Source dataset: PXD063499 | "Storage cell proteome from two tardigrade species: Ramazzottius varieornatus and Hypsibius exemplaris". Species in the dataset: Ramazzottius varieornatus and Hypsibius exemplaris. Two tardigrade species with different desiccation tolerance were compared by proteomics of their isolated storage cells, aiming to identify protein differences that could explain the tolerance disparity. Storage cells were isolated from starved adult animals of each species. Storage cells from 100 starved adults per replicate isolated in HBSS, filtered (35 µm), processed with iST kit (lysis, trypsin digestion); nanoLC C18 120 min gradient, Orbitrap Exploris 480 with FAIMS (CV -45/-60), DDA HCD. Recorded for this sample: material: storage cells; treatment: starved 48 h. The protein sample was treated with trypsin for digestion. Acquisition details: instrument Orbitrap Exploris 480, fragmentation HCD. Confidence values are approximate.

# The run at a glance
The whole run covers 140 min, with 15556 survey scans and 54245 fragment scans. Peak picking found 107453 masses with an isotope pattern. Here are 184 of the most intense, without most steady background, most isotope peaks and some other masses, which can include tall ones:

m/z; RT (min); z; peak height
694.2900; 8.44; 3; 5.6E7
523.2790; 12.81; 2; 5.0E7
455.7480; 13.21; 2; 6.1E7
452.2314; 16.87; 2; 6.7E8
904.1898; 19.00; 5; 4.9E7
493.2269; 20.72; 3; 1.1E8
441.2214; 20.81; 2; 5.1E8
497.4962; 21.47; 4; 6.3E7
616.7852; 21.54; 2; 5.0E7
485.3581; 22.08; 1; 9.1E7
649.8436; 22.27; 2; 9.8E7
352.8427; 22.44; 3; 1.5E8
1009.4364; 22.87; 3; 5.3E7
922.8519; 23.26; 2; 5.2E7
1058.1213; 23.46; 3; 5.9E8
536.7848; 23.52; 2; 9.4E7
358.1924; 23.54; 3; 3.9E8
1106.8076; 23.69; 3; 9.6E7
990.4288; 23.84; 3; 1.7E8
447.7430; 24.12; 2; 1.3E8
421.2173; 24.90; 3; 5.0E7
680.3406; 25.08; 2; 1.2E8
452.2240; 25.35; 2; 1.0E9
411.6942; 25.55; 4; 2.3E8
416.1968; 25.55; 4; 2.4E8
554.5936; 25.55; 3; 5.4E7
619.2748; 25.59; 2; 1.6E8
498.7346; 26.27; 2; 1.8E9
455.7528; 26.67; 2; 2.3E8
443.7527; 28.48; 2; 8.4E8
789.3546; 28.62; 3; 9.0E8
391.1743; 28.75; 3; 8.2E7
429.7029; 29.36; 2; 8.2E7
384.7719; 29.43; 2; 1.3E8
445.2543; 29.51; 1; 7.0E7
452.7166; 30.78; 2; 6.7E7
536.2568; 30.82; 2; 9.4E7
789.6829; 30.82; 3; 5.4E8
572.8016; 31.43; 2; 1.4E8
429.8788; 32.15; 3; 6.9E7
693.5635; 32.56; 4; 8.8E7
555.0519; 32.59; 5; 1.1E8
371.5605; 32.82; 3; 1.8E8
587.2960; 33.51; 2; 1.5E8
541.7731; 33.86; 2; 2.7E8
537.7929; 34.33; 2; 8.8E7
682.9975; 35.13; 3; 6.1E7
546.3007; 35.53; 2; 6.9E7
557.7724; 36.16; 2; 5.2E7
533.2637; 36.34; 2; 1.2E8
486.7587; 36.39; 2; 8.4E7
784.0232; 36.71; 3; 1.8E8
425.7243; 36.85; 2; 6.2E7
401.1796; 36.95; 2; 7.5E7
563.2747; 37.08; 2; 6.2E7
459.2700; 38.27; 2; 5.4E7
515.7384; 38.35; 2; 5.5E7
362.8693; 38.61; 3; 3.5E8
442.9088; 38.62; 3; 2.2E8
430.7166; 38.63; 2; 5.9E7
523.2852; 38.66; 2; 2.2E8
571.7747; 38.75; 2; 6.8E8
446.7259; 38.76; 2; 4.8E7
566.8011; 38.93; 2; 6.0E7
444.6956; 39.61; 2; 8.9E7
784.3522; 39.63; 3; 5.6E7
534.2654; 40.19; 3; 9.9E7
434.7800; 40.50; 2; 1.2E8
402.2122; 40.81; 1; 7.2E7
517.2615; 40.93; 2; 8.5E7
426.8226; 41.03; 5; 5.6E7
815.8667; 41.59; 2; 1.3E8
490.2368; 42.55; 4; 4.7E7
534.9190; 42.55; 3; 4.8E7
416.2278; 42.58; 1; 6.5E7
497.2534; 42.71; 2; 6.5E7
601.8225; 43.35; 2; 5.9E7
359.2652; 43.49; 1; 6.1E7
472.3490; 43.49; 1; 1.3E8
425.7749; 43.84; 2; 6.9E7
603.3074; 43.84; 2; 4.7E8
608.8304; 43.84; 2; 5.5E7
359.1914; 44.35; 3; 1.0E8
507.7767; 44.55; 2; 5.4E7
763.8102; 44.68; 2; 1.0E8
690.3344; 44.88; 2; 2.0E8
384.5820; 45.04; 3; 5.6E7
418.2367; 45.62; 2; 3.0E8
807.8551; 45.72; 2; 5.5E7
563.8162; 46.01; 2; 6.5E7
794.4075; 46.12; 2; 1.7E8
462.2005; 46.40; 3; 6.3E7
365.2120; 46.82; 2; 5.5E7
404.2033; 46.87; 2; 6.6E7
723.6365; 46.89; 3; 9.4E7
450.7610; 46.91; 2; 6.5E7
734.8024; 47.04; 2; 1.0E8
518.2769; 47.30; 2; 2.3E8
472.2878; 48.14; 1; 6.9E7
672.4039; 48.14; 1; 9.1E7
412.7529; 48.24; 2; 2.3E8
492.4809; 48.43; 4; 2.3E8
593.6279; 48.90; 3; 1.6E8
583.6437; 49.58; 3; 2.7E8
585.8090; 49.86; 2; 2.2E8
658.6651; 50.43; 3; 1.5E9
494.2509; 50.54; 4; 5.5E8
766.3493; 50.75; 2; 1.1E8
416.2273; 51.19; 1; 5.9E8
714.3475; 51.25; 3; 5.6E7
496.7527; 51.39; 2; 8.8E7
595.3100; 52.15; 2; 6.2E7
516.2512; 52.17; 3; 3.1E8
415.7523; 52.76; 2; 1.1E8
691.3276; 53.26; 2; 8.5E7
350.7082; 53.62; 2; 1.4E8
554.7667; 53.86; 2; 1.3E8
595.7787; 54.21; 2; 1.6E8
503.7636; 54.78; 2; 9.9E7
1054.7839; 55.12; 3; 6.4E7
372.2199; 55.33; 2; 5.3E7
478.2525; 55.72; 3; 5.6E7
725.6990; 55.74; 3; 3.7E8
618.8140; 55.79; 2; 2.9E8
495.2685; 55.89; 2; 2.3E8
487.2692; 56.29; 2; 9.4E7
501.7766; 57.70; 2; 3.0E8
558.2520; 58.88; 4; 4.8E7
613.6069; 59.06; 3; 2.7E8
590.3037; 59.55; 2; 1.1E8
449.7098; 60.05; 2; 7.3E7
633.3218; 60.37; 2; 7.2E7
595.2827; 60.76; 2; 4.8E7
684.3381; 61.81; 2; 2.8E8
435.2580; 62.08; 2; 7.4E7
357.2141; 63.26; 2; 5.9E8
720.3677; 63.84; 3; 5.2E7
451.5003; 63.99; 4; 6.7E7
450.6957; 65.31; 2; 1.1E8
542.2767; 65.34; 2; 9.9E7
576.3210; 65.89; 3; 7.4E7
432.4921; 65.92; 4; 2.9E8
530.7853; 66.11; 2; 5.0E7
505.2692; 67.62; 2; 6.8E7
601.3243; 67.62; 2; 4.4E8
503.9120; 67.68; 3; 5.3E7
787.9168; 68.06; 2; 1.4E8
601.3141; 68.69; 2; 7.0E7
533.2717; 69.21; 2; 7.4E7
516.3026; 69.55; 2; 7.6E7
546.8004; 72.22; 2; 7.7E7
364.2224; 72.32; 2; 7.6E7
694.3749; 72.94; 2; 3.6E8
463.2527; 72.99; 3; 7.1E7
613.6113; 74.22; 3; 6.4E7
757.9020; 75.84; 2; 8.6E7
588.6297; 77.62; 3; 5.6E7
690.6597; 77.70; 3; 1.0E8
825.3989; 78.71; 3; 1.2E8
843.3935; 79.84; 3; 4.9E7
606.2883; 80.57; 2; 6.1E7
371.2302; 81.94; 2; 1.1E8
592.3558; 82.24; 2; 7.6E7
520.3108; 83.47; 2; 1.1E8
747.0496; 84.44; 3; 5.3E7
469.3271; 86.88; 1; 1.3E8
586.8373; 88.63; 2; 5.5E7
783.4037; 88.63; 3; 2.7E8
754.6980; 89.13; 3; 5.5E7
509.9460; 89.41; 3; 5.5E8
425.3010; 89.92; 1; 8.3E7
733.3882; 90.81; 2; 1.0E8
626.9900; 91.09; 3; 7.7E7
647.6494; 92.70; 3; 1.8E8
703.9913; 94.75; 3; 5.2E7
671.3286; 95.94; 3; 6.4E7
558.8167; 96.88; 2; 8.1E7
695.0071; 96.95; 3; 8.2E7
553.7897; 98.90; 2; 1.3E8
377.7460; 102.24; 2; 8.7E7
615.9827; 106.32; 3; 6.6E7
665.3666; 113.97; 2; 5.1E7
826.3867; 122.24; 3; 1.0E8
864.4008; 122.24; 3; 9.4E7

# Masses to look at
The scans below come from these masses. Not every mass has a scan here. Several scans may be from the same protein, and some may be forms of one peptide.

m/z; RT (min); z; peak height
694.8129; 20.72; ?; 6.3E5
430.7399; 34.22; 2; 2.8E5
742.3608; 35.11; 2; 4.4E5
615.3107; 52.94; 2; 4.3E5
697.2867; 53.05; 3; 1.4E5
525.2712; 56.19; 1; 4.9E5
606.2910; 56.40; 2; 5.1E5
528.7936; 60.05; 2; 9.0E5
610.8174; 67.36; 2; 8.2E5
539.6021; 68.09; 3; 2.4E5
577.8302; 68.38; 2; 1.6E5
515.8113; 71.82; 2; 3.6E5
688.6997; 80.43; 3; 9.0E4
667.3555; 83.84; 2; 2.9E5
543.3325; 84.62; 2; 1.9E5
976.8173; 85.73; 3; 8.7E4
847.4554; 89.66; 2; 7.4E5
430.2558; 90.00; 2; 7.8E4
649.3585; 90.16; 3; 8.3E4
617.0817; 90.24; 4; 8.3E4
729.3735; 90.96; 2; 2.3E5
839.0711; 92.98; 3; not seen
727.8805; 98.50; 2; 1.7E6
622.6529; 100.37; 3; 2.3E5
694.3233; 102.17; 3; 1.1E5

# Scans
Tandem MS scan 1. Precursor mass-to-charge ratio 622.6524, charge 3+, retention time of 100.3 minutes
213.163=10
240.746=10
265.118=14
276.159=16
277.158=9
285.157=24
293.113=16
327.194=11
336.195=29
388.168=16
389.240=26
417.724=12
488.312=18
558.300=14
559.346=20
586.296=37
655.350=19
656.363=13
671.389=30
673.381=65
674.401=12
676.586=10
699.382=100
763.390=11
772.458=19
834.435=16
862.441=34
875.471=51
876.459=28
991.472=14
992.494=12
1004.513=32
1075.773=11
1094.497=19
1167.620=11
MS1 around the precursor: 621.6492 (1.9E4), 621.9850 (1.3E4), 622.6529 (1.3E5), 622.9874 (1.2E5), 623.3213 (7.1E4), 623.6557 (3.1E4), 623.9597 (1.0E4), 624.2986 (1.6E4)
Interpretation: VNRDTLYECVNAVLEK [near certain]
Annotated peaks: 276.159 = y2, 389.240 = y3, 488.312 = y4, 559.346 = y5, 673.381 = y6, 772.458 = y7, 875.471 = y8, 1004.513 = y9, 586.296 = b5, 699.382 = b6, 862.441 = b7, 991.472 = b8, 1094.497 = b9, 656.363 = y6-NH3, 558.300 = a5, 671.389 = a6, 265.118 = internal-YE-CO, 277.158 = internal-LY, 285.157 = internal-VNA, 293.113 = internal-YE, 388.168 = internal-CVNA

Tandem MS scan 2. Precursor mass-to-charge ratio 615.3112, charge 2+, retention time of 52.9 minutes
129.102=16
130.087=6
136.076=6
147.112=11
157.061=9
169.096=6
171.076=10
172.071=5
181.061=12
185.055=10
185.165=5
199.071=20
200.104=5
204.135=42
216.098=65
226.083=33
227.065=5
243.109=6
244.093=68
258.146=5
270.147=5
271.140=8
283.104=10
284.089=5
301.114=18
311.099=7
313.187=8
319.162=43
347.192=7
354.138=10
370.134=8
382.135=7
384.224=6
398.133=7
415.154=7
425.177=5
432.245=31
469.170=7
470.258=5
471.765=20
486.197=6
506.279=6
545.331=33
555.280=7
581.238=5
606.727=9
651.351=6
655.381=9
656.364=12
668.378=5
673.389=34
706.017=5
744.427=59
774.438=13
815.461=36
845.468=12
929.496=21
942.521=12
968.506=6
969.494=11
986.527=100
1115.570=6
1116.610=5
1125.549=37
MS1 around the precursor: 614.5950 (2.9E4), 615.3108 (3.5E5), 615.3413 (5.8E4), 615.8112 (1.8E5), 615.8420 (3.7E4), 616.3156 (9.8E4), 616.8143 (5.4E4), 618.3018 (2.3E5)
Interpretation: NEGNAAQLLDGK [near certain]
Annotated peaks: 147.112 = y1, 204.135 = y2, 319.162 = y3, 432.245 = y4, 545.331 = y5, 673.389 = y6, 744.427 = y7, 815.461 = y8, 929.496 = y9, 986.527 = y10, 1115.570 = y11, 244.093 = b2, 301.114 = b3, 415.154 = b4, 486.197 = b5, 129.102 = y1-H2O, 130.087 = y1-NH3, 655.381 = y6-H2O, 656.364 = y6-NH3, 968.506 = y10-H2O, 969.494 = y10-NH3, 226.083 = b2-H2O, 227.065 = b2-NH3, 283.104 = b3-H2O, 284.089 = b3-NH3, 398.133 = b4-NH3, 469.170 = b5-NH3, 216.098 = a2, 172.071 = internal-GN, 200.104 = internal-AQ, 243.109 = internal-GNA, 271.140 = internal-AAQ, 313.187 = internal-AQL, 384.224 = internal-AAQL, 470.258 = internal-QLLD

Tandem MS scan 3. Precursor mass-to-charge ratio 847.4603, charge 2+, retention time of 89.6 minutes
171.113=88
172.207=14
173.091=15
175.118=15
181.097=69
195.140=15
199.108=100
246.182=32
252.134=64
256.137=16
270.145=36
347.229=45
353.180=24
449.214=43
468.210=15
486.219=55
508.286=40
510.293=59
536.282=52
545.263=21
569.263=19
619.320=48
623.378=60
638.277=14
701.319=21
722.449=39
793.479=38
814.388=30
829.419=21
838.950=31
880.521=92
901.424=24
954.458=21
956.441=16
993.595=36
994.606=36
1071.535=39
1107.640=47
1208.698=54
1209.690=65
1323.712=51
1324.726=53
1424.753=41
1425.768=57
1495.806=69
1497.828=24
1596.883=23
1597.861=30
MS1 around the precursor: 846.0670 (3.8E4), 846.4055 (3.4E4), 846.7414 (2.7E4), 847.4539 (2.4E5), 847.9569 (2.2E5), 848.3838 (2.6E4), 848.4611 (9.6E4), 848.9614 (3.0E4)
Interpretation: PTATDTNLSAVLYTVK [very likely]
Annotated peaks: 246.182 = y2, 347.229 = y3, 510.293 = y4, 623.378 = y5, 722.449 = y6, 793.479 = y7, 880.521 = y8, 993.595 = y9, 1107.640 = y10, 1208.698 = y11, 1323.712 = y12, 1424.753 = y13, 1495.806 = y14, 199.108 = b2, 270.145 = b3, 486.219 = b5, 701.319 = b7, 814.388 = b8, 901.424 = b9, 1071.535 = b11, 181.097 = b2-H2O, 252.134 = b3-H2O, 353.180 = b4-H2O, 468.210 = b5-H2O, 569.263 = b6-H2O, 954.458 = b10-H2O, 171.113 = a2, 838.950 = p-NH3++, 173.091 = internal-TA, 994.606 = y9 isotope, 1324.726 = y12 isotope, 1425.768 = y13 isotope

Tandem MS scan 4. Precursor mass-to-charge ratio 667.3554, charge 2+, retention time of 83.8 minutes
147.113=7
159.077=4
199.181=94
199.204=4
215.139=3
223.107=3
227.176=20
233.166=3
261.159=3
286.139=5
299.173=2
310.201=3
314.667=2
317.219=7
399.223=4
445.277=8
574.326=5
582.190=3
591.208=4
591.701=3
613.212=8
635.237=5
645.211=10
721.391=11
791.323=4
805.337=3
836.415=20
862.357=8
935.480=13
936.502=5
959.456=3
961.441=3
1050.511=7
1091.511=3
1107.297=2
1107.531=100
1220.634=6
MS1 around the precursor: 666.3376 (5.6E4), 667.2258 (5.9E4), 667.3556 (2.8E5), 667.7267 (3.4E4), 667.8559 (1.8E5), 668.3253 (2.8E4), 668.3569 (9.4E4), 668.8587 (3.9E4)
Interpretation: LIGDVDFEQAVK [near certain]
Annotated peaks: 147.113 = y1, 317.219 = y3, 445.277 = y4, 574.326 = y5, 721.391 = y6, 836.415 = y7, 935.480 = y8, 1050.511 = y9, 1107.531 = y10, 227.176 = b2, 399.223 = b4, 199.181 = a2, 286.139 = internal-IGD, 299.173 = internal-QAV

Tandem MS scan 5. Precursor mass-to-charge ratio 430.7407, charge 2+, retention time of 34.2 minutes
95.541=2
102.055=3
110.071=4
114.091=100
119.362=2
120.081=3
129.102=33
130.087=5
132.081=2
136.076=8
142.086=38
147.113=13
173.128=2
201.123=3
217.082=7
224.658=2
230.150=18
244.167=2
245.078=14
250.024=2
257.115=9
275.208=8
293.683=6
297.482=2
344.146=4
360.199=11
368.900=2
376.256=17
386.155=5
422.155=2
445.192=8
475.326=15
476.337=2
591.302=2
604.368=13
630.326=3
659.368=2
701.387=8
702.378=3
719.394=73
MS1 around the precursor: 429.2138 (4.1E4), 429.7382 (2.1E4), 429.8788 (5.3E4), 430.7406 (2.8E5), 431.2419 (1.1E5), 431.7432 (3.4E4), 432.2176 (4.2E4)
Interpretation: (+42.01)-VDEVTKK [near certain]
Annotated peaks: 147.113 = y1, 275.208 = y2, 376.256 = y3, 475.326 = y4, 604.368 = y5, 719.394 = y6, 360.199 = y6++, 142.086 = b1, 257.115 = b2, 386.155 = b3, 129.102 = y1-H2O, 130.087 = y1-NH3, 293.683 = y5-H2O++, 701.387 = y6-H2O, 114.091 = a1, 173.128 = internal-VT-CO, 201.123 = internal-VT, 217.082 = internal-DE-CO, 230.150 = internal-TK, 245.078 = internal-DE, 344.146 = internal-DEV, 445.192 = internal-DEVT, 102.055 = immonium E

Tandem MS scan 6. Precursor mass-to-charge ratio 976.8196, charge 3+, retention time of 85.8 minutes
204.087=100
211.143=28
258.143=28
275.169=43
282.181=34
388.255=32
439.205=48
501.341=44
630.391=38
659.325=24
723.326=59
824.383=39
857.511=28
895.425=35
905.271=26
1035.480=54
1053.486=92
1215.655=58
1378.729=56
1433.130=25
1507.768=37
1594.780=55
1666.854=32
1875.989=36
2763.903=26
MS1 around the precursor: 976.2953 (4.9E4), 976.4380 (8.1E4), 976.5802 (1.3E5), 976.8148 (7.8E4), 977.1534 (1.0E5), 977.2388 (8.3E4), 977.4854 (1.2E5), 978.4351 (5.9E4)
Interpretation: M(+15.99)HGGGPAVTAGTPLASEYTQENIELLQK [very likely]
Annotated peaks: 275.169 = y2, 388.255 = y3, 501.341 = y4, 630.391 = y5, 857.511 = y7, 1215.655 = y10, 1378.729 = y11, 1507.768 = y12, 1594.780 = y13, 1875.989 = y16, 723.326 = b8, 824.383 = b9, 895.425 = b10, 1053.486 = b12, 258.143 = y2-NH3, 659.325 = b8-CH4SO, 439.205 = b10-H2O++, 1035.480 = b12-H2O, 211.143 = internal-PL, 282.181 = internal-PLA

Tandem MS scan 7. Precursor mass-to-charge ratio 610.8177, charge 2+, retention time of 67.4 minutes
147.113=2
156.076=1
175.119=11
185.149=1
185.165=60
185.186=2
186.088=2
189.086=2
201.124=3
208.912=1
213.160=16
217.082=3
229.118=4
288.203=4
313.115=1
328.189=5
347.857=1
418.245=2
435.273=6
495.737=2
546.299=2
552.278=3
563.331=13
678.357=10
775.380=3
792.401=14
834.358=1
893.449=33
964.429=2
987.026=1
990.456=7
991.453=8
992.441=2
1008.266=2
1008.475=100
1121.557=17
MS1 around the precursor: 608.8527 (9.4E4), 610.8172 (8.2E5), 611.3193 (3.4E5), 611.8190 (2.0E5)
Interpretation: VLDTNDQFLR [near certain]
Annotated peaks: 175.119 = y1, 288.203 = y2, 435.273 = y3, 563.331 = y4, 678.357 = y5, 792.401 = y6, 893.449 = y7, 1008.475 = y8, 1121.557 = y9, 213.160 = b2, 328.189 = b3, 418.245 = y3-NH3, 546.299 = y4-NH3, 775.380 = y6-NH3, 990.456 = y8-H2O, 991.453 = y8-NH3, 495.737 = y8-H2O++, 552.278 = y9-H2O++, 185.165 = a2, 189.086 = internal-DT-CO, 201.124 = internal-LD-CO, 217.082 = internal-DT, 229.118 = internal-LD

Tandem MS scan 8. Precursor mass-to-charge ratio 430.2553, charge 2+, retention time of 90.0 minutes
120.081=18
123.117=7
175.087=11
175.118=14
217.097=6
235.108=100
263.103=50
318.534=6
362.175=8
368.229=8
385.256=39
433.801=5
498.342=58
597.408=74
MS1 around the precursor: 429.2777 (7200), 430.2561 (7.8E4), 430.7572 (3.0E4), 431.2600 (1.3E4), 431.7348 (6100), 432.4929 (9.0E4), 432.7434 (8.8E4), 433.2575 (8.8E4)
Interpretation: DFVLPIR [very likely]
Annotated peaks: 175.118 = y1, 385.256 = y3, 498.342 = y4, 597.408 = y5, 263.103 = b2, 362.175 = b3, 368.229 = y3-NH3, 235.108 = a2, 120.081 = immonium F

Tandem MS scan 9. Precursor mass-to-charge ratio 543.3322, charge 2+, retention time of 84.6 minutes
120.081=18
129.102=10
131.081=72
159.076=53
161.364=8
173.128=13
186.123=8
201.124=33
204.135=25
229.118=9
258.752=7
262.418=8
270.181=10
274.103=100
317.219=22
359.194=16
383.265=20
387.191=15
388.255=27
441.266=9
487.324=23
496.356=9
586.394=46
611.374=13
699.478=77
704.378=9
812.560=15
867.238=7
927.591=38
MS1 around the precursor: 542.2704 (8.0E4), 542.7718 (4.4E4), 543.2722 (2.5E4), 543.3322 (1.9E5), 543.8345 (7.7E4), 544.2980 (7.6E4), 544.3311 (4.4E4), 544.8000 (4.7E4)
Interpretation: SADILVVAIGK [near certain]
Annotated peaks: 204.135 = y2, 317.219 = y3, 388.255 = y4, 487.324 = y5, 586.394 = y6, 699.478 = y7, 812.560 = y8, 927.591 = y9, 159.076 = b2, 274.103 = b3, 387.191 = b4, 129.102 = y1-H2O, 186.123 = y2-H2O, 131.081 = a2, 359.194 = a4, 201.124 = internal-DI-CO, 229.118 = internal-DI, 270.181 = internal-VVA, 383.265 = internal-LVVA

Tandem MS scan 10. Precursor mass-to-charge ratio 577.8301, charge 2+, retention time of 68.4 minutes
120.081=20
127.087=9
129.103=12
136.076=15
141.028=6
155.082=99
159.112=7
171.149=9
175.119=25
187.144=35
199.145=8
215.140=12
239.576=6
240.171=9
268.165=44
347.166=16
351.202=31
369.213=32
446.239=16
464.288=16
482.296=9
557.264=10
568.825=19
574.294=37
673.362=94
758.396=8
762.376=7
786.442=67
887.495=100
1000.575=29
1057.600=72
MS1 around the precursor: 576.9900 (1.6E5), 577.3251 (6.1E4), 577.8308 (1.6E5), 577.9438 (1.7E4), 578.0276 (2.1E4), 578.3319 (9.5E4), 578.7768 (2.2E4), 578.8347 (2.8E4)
Interpretation: PGLTIVQVGDR [near certain]
Annotated peaks: 175.119 = y1, 347.166 = y3, 446.239 = y4, 574.294 = y5, 673.362 = y6, 786.442 = y7, 887.495 = y8, 1000.575 = y9, 1057.600 = y10, 155.082 = b2, 268.165 = b3, 369.213 = b4, 482.296 = b5, 557.264 = y5-NH3, 351.202 = b4-H2O, 464.288 = b5-H2O, 127.087 = a2, 240.171 = a3, 568.825 = p-H2O++, 187.144 = internal-LT-CO, 215.140 = internal-LT

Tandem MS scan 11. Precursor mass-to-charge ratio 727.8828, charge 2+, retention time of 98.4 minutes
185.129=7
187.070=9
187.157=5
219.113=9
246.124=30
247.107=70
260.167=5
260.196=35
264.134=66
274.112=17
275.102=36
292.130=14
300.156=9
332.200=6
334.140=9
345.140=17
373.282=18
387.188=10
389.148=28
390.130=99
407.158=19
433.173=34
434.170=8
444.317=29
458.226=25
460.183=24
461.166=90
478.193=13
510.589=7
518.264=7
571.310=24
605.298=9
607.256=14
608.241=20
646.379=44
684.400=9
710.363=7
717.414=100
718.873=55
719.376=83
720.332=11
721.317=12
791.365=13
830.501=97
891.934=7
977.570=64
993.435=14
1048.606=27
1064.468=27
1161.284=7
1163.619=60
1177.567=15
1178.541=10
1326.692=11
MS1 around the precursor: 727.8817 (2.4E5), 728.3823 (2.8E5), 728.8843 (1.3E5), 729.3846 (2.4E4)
Interpretation: QYDAFLASDALIK [likely]; alternatively QYDAFLASDALLK [long shot]
I/L variants: identical fragment masses.
Annotated peaks, assuming the first: 260.196 = y2, 373.282 = y3, 444.317 = y4, 646.379 = y6, 717.414 = y7, 830.501 = y8, 977.570 = y9, 1048.606 = y10, 1163.619 = y11, 1326.692 = y12, 292.130 = b2, 407.158 = b3, 478.193 = b4, 275.102 = b2-NH3, 389.148 = b3-H2O, 390.130 = b3-NH3, 460.183 = b4-H2O, 461.166 = b4-NH3, 607.256 = b5-H2O, 608.241 = b5-NH3, 720.332 = b6-H2O, 721.317 = b6-NH3, 791.365 = b7-H2O, 993.435 = b9-H2O, 1064.468 = b10-H2O, 1177.567 = b11-H2O, 1178.541 = b11-NH3, 264.134 = a2, 718.873 = p-H2O++, 719.376 = p-NH3++, 185.129 = internal-LA, 187.070 = internal-DA, 219.113 = internal-AF, 300.156 = internal-DAL, 332.200 = internal-AFL, 334.140 = internal-DAF, 345.140 = internal-ASDA, 387.188 = internal-LASD

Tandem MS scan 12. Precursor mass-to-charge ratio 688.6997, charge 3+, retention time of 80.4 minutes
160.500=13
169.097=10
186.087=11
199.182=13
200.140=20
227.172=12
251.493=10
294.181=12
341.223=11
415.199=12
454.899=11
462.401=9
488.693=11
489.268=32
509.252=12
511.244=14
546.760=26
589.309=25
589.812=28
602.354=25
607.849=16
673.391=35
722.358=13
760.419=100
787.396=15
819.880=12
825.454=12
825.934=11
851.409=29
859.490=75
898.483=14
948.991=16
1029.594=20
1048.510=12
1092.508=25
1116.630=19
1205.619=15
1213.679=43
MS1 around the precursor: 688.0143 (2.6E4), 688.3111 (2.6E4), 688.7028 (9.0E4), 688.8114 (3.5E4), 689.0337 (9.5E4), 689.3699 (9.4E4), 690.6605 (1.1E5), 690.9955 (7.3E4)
Interpretation: APM(+15.99)VLGHEPSGIVSALGEGVK [near certain]
Annotated peaks: 489.268 = y5, 602.354 = y6, 673.391 = y7, 760.419 = y8, 859.490 = y9, 1029.594 = y11, 1116.630 = y12, 1213.679 = y13, 825.454 = y17++, 169.097 = b2, 415.199 = b4, 722.358 = b7, 851.409 = b8, 1092.508 = b11, 546.760 = b11++, 1205.619 = b12, 509.252 = b10-H2O++

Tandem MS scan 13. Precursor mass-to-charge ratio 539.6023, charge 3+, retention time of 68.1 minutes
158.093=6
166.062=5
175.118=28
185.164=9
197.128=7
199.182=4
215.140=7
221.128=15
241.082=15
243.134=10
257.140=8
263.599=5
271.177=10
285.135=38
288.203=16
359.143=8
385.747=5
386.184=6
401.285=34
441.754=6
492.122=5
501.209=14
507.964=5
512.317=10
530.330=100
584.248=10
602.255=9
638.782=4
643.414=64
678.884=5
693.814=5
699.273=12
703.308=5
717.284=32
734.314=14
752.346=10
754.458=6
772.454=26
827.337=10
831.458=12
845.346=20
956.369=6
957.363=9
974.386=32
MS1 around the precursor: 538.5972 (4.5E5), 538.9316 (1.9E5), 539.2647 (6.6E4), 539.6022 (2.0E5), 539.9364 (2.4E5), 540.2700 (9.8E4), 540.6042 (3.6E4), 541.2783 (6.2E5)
Interpretation: FHTDTDQEIELIR [near certain]
Annotated peaks: 175.118 = y1, 288.203 = y2, 401.285 = y3, 530.330 = y4, 643.414 = y5, 772.454 = y6, 285.135 = b2, 386.184 = b3, 501.209 = b4, 602.255 = b5, 717.284 = b6, 359.143 = b6++, 845.346 = b7, 974.386 = b8, 158.093 = y1-NH3, 271.177 = y2-NH3, 512.317 = y4-H2O, 754.458 = y6-H2O, 441.754 = y7-H2O++, 584.248 = b5-H2O, 699.273 = b6-H2O, 827.337 = b7-H2O, 956.369 = b8-H2O, 957.363 = b8-NH3, 257.140 = a2, 215.140 = internal-EI-CO, 243.134 = internal-EI

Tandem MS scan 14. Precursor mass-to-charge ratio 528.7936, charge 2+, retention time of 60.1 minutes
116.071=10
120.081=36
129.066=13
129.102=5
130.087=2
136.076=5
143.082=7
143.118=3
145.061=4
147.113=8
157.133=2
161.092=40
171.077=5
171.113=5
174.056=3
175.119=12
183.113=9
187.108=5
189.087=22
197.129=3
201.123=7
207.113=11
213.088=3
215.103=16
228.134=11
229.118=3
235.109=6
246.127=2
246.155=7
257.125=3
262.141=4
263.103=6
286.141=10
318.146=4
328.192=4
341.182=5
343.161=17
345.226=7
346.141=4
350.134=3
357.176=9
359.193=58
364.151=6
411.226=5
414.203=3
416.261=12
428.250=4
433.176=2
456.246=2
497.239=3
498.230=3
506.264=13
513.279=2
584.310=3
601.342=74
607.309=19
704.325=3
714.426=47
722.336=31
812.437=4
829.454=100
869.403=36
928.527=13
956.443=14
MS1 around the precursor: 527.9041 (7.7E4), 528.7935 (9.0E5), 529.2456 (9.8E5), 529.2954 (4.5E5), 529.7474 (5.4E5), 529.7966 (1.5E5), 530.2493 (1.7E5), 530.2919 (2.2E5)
Interpretation: GAVDLANAVAR [near certain]
Annotated peaks: 175.119 = y1, 246.155 = y2, 345.226 = y3, 416.261 = y4, 601.342 = y6, 714.426 = y7, 829.454 = y8, 928.527 = y9, 129.066 = b2, 228.134 = b3, 343.161 = b4, 456.246 = b5, 513.279 = y5-NH3, 584.310 = y6-NH3, 428.250 = a5, 143.118 = internal-AV-CO, 171.113 = internal-AV, 187.108 = internal-VD-CO, 201.123 = internal-DL-CO, 215.103 = internal-VD, 229.118 = internal-DL, 257.125 = internal-ANA, 286.141 = internal-AVD
Likely also present: TSFDTFPDK (2+, m/z 529.25): 147.113 = y1, 189.087 = b2, 262.141 = y2, 359.193 = y3, 506.264 = y4, 607.309 = y5, 722.336 = y6, 869.403 = y7, 956.443 = y8

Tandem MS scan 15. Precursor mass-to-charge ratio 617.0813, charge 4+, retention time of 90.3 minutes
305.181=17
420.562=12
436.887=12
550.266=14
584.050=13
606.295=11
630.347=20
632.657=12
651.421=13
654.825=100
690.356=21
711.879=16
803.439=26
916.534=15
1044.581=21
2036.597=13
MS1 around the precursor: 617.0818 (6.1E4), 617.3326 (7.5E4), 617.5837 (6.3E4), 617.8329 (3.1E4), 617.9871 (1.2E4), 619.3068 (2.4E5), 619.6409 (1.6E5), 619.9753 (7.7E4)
Interpretation: APDVHGIILQLPLDSHEPIDSAK [very likely]
Annotated peaks: 305.181 = y3, 630.347 = y6, 606.295 = y11++, 654.825 = y12++, 436.887 = y12+++, 690.356 = b7, 803.439 = b8, 916.534 = b9, 1044.581 = b10

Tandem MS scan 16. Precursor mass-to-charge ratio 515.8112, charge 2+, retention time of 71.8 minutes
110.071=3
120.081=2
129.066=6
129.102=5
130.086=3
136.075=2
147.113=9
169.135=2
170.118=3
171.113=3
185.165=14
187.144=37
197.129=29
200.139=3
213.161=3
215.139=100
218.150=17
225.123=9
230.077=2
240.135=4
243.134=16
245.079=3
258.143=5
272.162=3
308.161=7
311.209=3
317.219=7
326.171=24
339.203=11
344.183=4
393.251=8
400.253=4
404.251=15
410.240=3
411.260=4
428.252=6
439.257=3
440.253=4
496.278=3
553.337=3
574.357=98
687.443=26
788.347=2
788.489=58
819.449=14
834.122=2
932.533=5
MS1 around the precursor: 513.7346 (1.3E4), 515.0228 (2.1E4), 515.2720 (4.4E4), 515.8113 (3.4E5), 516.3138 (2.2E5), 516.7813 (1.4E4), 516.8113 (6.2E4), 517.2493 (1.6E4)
Interpretation: EITIGLSVAK [near certain]
Annotated peaks: 147.113 = y1, 218.150 = y2, 317.219 = y3, 404.251 = y4, 574.357 = y6, 687.443 = y7, 788.489 = y8, 243.134 = b2, 344.183 = b3, 129.102 = y1-H2O, 130.086 = y1-NH3, 200.139 = y2-H2O, 225.123 = b2-H2O, 326.171 = b3-H2O, 439.257 = b4-H2O, 496.278 = b5-H2O, 215.139 = a2, 171.113 = internal-IG, 240.135 = internal-GLS-H2O, 258.143 = internal-GLS, 272.162 = internal-TIG

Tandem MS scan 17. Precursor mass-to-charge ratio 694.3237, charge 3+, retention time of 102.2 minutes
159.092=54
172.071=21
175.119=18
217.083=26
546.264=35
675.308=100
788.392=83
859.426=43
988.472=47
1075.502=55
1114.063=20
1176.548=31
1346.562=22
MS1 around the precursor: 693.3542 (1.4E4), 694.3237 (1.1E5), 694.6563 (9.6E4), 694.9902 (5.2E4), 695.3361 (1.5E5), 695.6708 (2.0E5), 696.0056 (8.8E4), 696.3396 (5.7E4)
Interpretation: NGFDTAIWTSEALEENQR [near certain]
Annotated peaks: 175.119 = y1, 546.264 = y4, 675.308 = y5, 788.392 = y6, 859.426 = y7, 988.472 = y8, 1075.502 = y9, 1176.548 = y10, 172.071 = b2, 217.083 = internal-DT, 159.092 = immonium W

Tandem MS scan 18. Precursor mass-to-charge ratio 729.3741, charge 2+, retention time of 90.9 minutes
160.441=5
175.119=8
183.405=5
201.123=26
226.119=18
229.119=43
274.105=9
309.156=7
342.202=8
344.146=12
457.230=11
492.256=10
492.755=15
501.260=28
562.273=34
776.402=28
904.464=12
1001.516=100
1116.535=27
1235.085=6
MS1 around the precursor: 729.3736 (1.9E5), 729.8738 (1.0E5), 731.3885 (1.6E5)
Interpretation: LDIDPQTISWNR [near certain]
Annotated peaks: 175.119 = y1, 562.273 = y4, 776.402 = y6, 904.464 = y7, 1001.516 = y8, 501.260 = y8++, 1116.535 = y9, 229.119 = b2, 342.202 = b3, 457.230 = b4, 492.256 = y8-H2O++, 492.755 = y8-NH3++, 201.123 = a2, 226.119 = internal-PQ, 344.146 = internal-DID

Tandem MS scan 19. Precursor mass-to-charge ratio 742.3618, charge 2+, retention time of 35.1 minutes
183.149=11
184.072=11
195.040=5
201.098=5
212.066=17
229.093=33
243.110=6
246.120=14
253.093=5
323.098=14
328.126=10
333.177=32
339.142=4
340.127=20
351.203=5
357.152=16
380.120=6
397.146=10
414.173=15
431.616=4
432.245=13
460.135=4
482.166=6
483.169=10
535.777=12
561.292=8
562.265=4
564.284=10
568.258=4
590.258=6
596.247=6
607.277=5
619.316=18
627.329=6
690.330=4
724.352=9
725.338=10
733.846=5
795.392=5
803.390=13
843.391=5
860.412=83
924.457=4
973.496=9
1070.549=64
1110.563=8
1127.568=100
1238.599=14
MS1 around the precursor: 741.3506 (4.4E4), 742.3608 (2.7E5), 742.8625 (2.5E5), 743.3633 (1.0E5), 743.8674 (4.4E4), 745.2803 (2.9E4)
Interpretation: NNQGPIGNQEVGEK [near certain]
Annotated peaks: 333.177 = y3, 432.245 = y4, 561.292 = y5, 803.390 = y7, 860.412 = y8, 973.496 = y9, 1070.549 = y10, 535.777 = y10++, 1127.568 = y11, 564.284 = y11++, 229.093 = b2, 357.152 = b3, 414.173 = b4, 843.391 = y8-NH3, 1238.599 = y12-NH3, 619.316 = y12-H2O++, 212.066 = b2-NH3, 339.142 = b3-H2O, 340.127 = b3-NH3, 397.146 = b4-NH3, 607.277 = b6-NH3, 201.098 = a2, 733.846 = p-NH3++, 243.110 = internal-NQ

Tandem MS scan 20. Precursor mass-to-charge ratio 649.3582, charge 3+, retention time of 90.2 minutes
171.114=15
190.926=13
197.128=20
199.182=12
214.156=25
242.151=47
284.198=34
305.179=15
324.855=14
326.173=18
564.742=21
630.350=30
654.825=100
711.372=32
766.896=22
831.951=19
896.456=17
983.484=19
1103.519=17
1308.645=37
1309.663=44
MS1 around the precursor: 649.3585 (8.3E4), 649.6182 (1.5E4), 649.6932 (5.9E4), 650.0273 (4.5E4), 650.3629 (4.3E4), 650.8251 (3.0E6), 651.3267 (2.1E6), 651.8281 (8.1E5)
Compared with scan 15, the neutral mass is about 519.24 Da lighter. Shared peaks include scan 15's y3, y6 and y12++. Moved by the same mass: scan 15's b7 to 171.114 (b2 here), b8 to 284.198 (b3 here).
Interpretation: GIILQLPLDSHEPIDSAK [very likely]
Annotated peaks: 305.179 = y3, 630.350 = y6, 896.456 = y8, 983.484 = y9, 1308.645 = y12, 654.825 = y12++, 711.372 = y13++, 831.951 = y15++, 171.114 = b2, 284.198 = b3, 766.896 = y14-NH3++, 214.156 = internal-LQ-CO, 242.151 = internal-LQ, 326.173 = internal-PLD

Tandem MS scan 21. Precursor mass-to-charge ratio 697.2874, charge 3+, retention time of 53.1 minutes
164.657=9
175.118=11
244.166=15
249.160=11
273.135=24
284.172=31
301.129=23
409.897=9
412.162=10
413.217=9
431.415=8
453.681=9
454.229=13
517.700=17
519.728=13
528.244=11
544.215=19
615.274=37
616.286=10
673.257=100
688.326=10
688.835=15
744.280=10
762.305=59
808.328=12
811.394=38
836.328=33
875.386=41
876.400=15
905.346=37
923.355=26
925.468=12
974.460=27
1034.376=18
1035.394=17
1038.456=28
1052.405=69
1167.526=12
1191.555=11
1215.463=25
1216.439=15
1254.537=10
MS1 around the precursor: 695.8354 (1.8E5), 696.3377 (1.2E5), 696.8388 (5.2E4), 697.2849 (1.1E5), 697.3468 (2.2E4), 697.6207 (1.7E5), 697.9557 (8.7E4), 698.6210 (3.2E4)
Interpretation: HYENEYSEYLM(+15.99)SDEHK [near certain]
Annotated peaks: 284.172 = y2, 413.217 = y3, 528.244 = y4, 615.274 = y5, 762.305 = y6, 875.386 = y7, 1038.456 = y8, 519.728 = y8++, 1254.537 = y10, 301.129 = b2, 544.215 = b4, 673.257 = b5, 836.328 = b6, 923.355 = b7, 1052.405 = b8, 1215.463 = b9, 811.394 = y7-CH4SO, 974.460 = y8-CH4SO, 412.162 = b3-H2O, 905.346 = b7-H2O, 1034.376 = b8-H2O, 517.700 = b8-H2O++, 273.135 = a2, 808.328 = a6

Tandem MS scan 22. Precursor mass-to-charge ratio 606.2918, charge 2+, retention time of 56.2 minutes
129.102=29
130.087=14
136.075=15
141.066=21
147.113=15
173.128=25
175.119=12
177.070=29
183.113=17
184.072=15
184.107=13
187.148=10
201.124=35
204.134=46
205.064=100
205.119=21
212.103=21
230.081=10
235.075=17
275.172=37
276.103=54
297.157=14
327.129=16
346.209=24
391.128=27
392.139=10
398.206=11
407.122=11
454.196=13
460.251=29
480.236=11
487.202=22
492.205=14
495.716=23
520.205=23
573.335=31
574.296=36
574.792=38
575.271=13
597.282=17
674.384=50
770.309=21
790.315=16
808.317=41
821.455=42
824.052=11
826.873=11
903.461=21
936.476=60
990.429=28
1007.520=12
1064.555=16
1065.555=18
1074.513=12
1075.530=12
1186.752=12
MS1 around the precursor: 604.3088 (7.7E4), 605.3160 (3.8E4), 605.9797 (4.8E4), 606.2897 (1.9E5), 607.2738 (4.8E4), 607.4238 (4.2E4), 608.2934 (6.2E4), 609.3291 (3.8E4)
Interpretation: M(+15.99)GADFTLNAAGK [near certain]
Annotated peaks: 147.113 = y1, 204.134 = y2, 275.172 = y3, 346.209 = y4, 460.251 = y5, 573.335 = y6, 674.384 = y7, 821.455 = y8, 936.476 = y9, 1007.520 = y10, 205.064 = b2, 276.103 = b3, 391.128 = b4, 129.102 = y1-H2O, 130.087 = y1-NH3, 141.066 = b2-CH4SO, 212.103 = b3-CH4SO, 327.129 = b4-CH4SO, 990.429 = b10-H2O, 177.070 = a2, 574.296 = p-CH4SO++, 597.282 = p-H2O++, 574.792 = p-CH4SO++ isotope

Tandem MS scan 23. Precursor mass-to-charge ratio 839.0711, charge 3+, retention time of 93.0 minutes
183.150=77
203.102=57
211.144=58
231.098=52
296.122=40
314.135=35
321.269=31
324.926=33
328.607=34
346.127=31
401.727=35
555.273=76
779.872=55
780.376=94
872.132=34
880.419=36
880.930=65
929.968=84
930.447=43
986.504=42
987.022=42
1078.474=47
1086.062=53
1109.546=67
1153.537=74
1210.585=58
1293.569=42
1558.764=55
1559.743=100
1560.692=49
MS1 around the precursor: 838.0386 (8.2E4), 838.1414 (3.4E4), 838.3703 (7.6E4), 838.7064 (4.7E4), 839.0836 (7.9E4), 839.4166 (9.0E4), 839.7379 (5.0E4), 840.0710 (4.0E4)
Interpretation: TEDPTLVSIPN(+0.98)HAYFNLGGPSER [likely]
Annotated peaks: 1210.585 = y11, 1559.743 = y14, 780.376 = y14++, 880.419 = y16++, 929.968 = y17++, 986.504 = y18++, 231.098 = b2, 346.127 = b3, 203.102 = a2, 314.135 = internal-DPT

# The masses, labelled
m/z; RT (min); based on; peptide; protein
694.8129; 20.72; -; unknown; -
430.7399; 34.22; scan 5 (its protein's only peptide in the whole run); (+42.01)-VDEVTKK; Ubiquitin-fold modifier-conjugating enzyme 1 (A0A1D1UTM3) (rests on one peptide)
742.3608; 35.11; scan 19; NNQGPIGNQEVGEK; Uncharacterized protein (A0A1D1VTW0)
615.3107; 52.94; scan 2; NEGNAAQLLDGK; C-1-tetrahydrofolate synthase, cytoplasmic (A0A1D1V4V9)
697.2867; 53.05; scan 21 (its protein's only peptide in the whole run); HYENEYSEYLM(+15.99)SDEHK; Cytochrome b-c1 complex subunit 8 (A0A1D1UML4) (rests on one peptide)
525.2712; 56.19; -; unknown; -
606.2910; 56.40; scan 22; M(+15.99)GADFTLNAAGK; Sorbitol dehydrogenase (A0A1D1UUZ4)
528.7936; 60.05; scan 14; GAVDLANAVAR; C-1-tetrahydrofolate synthase, cytoplasmic (A0A1D1V4V9)
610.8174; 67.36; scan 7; VLDTNDQFLR; C-1-tetrahydrofolate synthase, cytoplasmic (A0A1D1V4V9)
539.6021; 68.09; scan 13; FHTDTDQEIELIR; C-1-tetrahydrofolate synthase, cytoplasmic (A0A1D1V4V9)
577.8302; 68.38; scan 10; PGLTIVQVGDR; C-1-tetrahydrofolate synthase, cytoplasmic (A0A1D1V4V9)
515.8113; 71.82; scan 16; EITIGLSVAK; C-1-tetrahydrofolate synthase, cytoplasmic (A0A1D1V4V9)
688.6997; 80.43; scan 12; APM(+15.99)VLGHEPSGIVSALGEGVK; Sorbitol dehydrogenase (A0A1D1UUZ4)
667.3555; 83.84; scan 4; LIGDVDFEQAVK; C-1-tetrahydrofolate synthase, cytoplasmic (A0A1D1V4V9)
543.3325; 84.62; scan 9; SADILVVAIGK; C-1-tetrahydrofolate synthase, cytoplasmic (A0A1D1V4V9)
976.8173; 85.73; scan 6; M(+15.99)HGGGPAVTAGTPLASEYTQENIELLQK; C-1-tetrahydrofolate synthase, cytoplasmic (A0A1D1V4V9)
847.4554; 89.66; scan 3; PTATDTNLSAVLYTVK; Sorbitol dehydrogenase (A0A1D1UUZ4)
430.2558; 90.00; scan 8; DFVLPIR; C-1-tetrahydrofolate synthase, cytoplasmic (A0A1D1V4V9)
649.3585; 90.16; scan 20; GIILQLPLDSHEPIDSAK; C-1-tetrahydrofolate synthase, cytoplasmic (A0A1D1V4V9)
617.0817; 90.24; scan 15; APDVHGIILQLPLDSHEPIDSAK; C-1-tetrahydrofolate synthase, cytoplasmic (A0A1D1V4V9)
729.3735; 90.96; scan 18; LDIDPQTISWNR; C-1-tetrahydrofolate synthase, cytoplasmic (A0A1D1V4V9)
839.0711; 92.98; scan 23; TEDPTLVSIPN(+0.98)HAYFNLGGPSER (uncertain); Aldose 1-epimerase (A0A1D1UXF1), if the peptide is right
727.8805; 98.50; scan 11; QYDAFLASDALIK (I or L uncertain); Large ribosomal subunit protein uL1 (A0A1D1VY34)
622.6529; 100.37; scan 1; VNRDTLYECVNAVLEK; Large ribosomal subunit protein uL1 (A0A1D1VY34)
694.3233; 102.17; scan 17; NGFDTAIWTSEALEENQR; Aldose 1-epimerase (A0A1D1UXF1)

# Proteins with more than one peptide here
- Scans 1 and 11: 2 peptides of Large ribosomal subunit protein uL1 (RvY_15939-1, A0A1D1VY34). These scans cover residues 5-20 and 106-118 of its 217 residues.
- Scans 2, 4, 6, 7, 8, 9, 10, 13, 14, 15, 16, 18 and 20: 13 peptides of C-1-tetrahydrofolate synthase, cytoplasmic (RvY_06441-1, A0A1D1V4V9). These scans cover residues 5-16, 43-53, 98-120, 215-225, 259-270, 528-559, 716-743, 769-781, 804-814 and 893-899 of its 945 residues.
- Scans 3, 12 and 22: 3 peptides of Sorbitol dehydrogenase (RvY_05237-1, A0A1D1UUZ4). These scans cover residues 2-17, 63-83 and 215-226 of its 358 residues.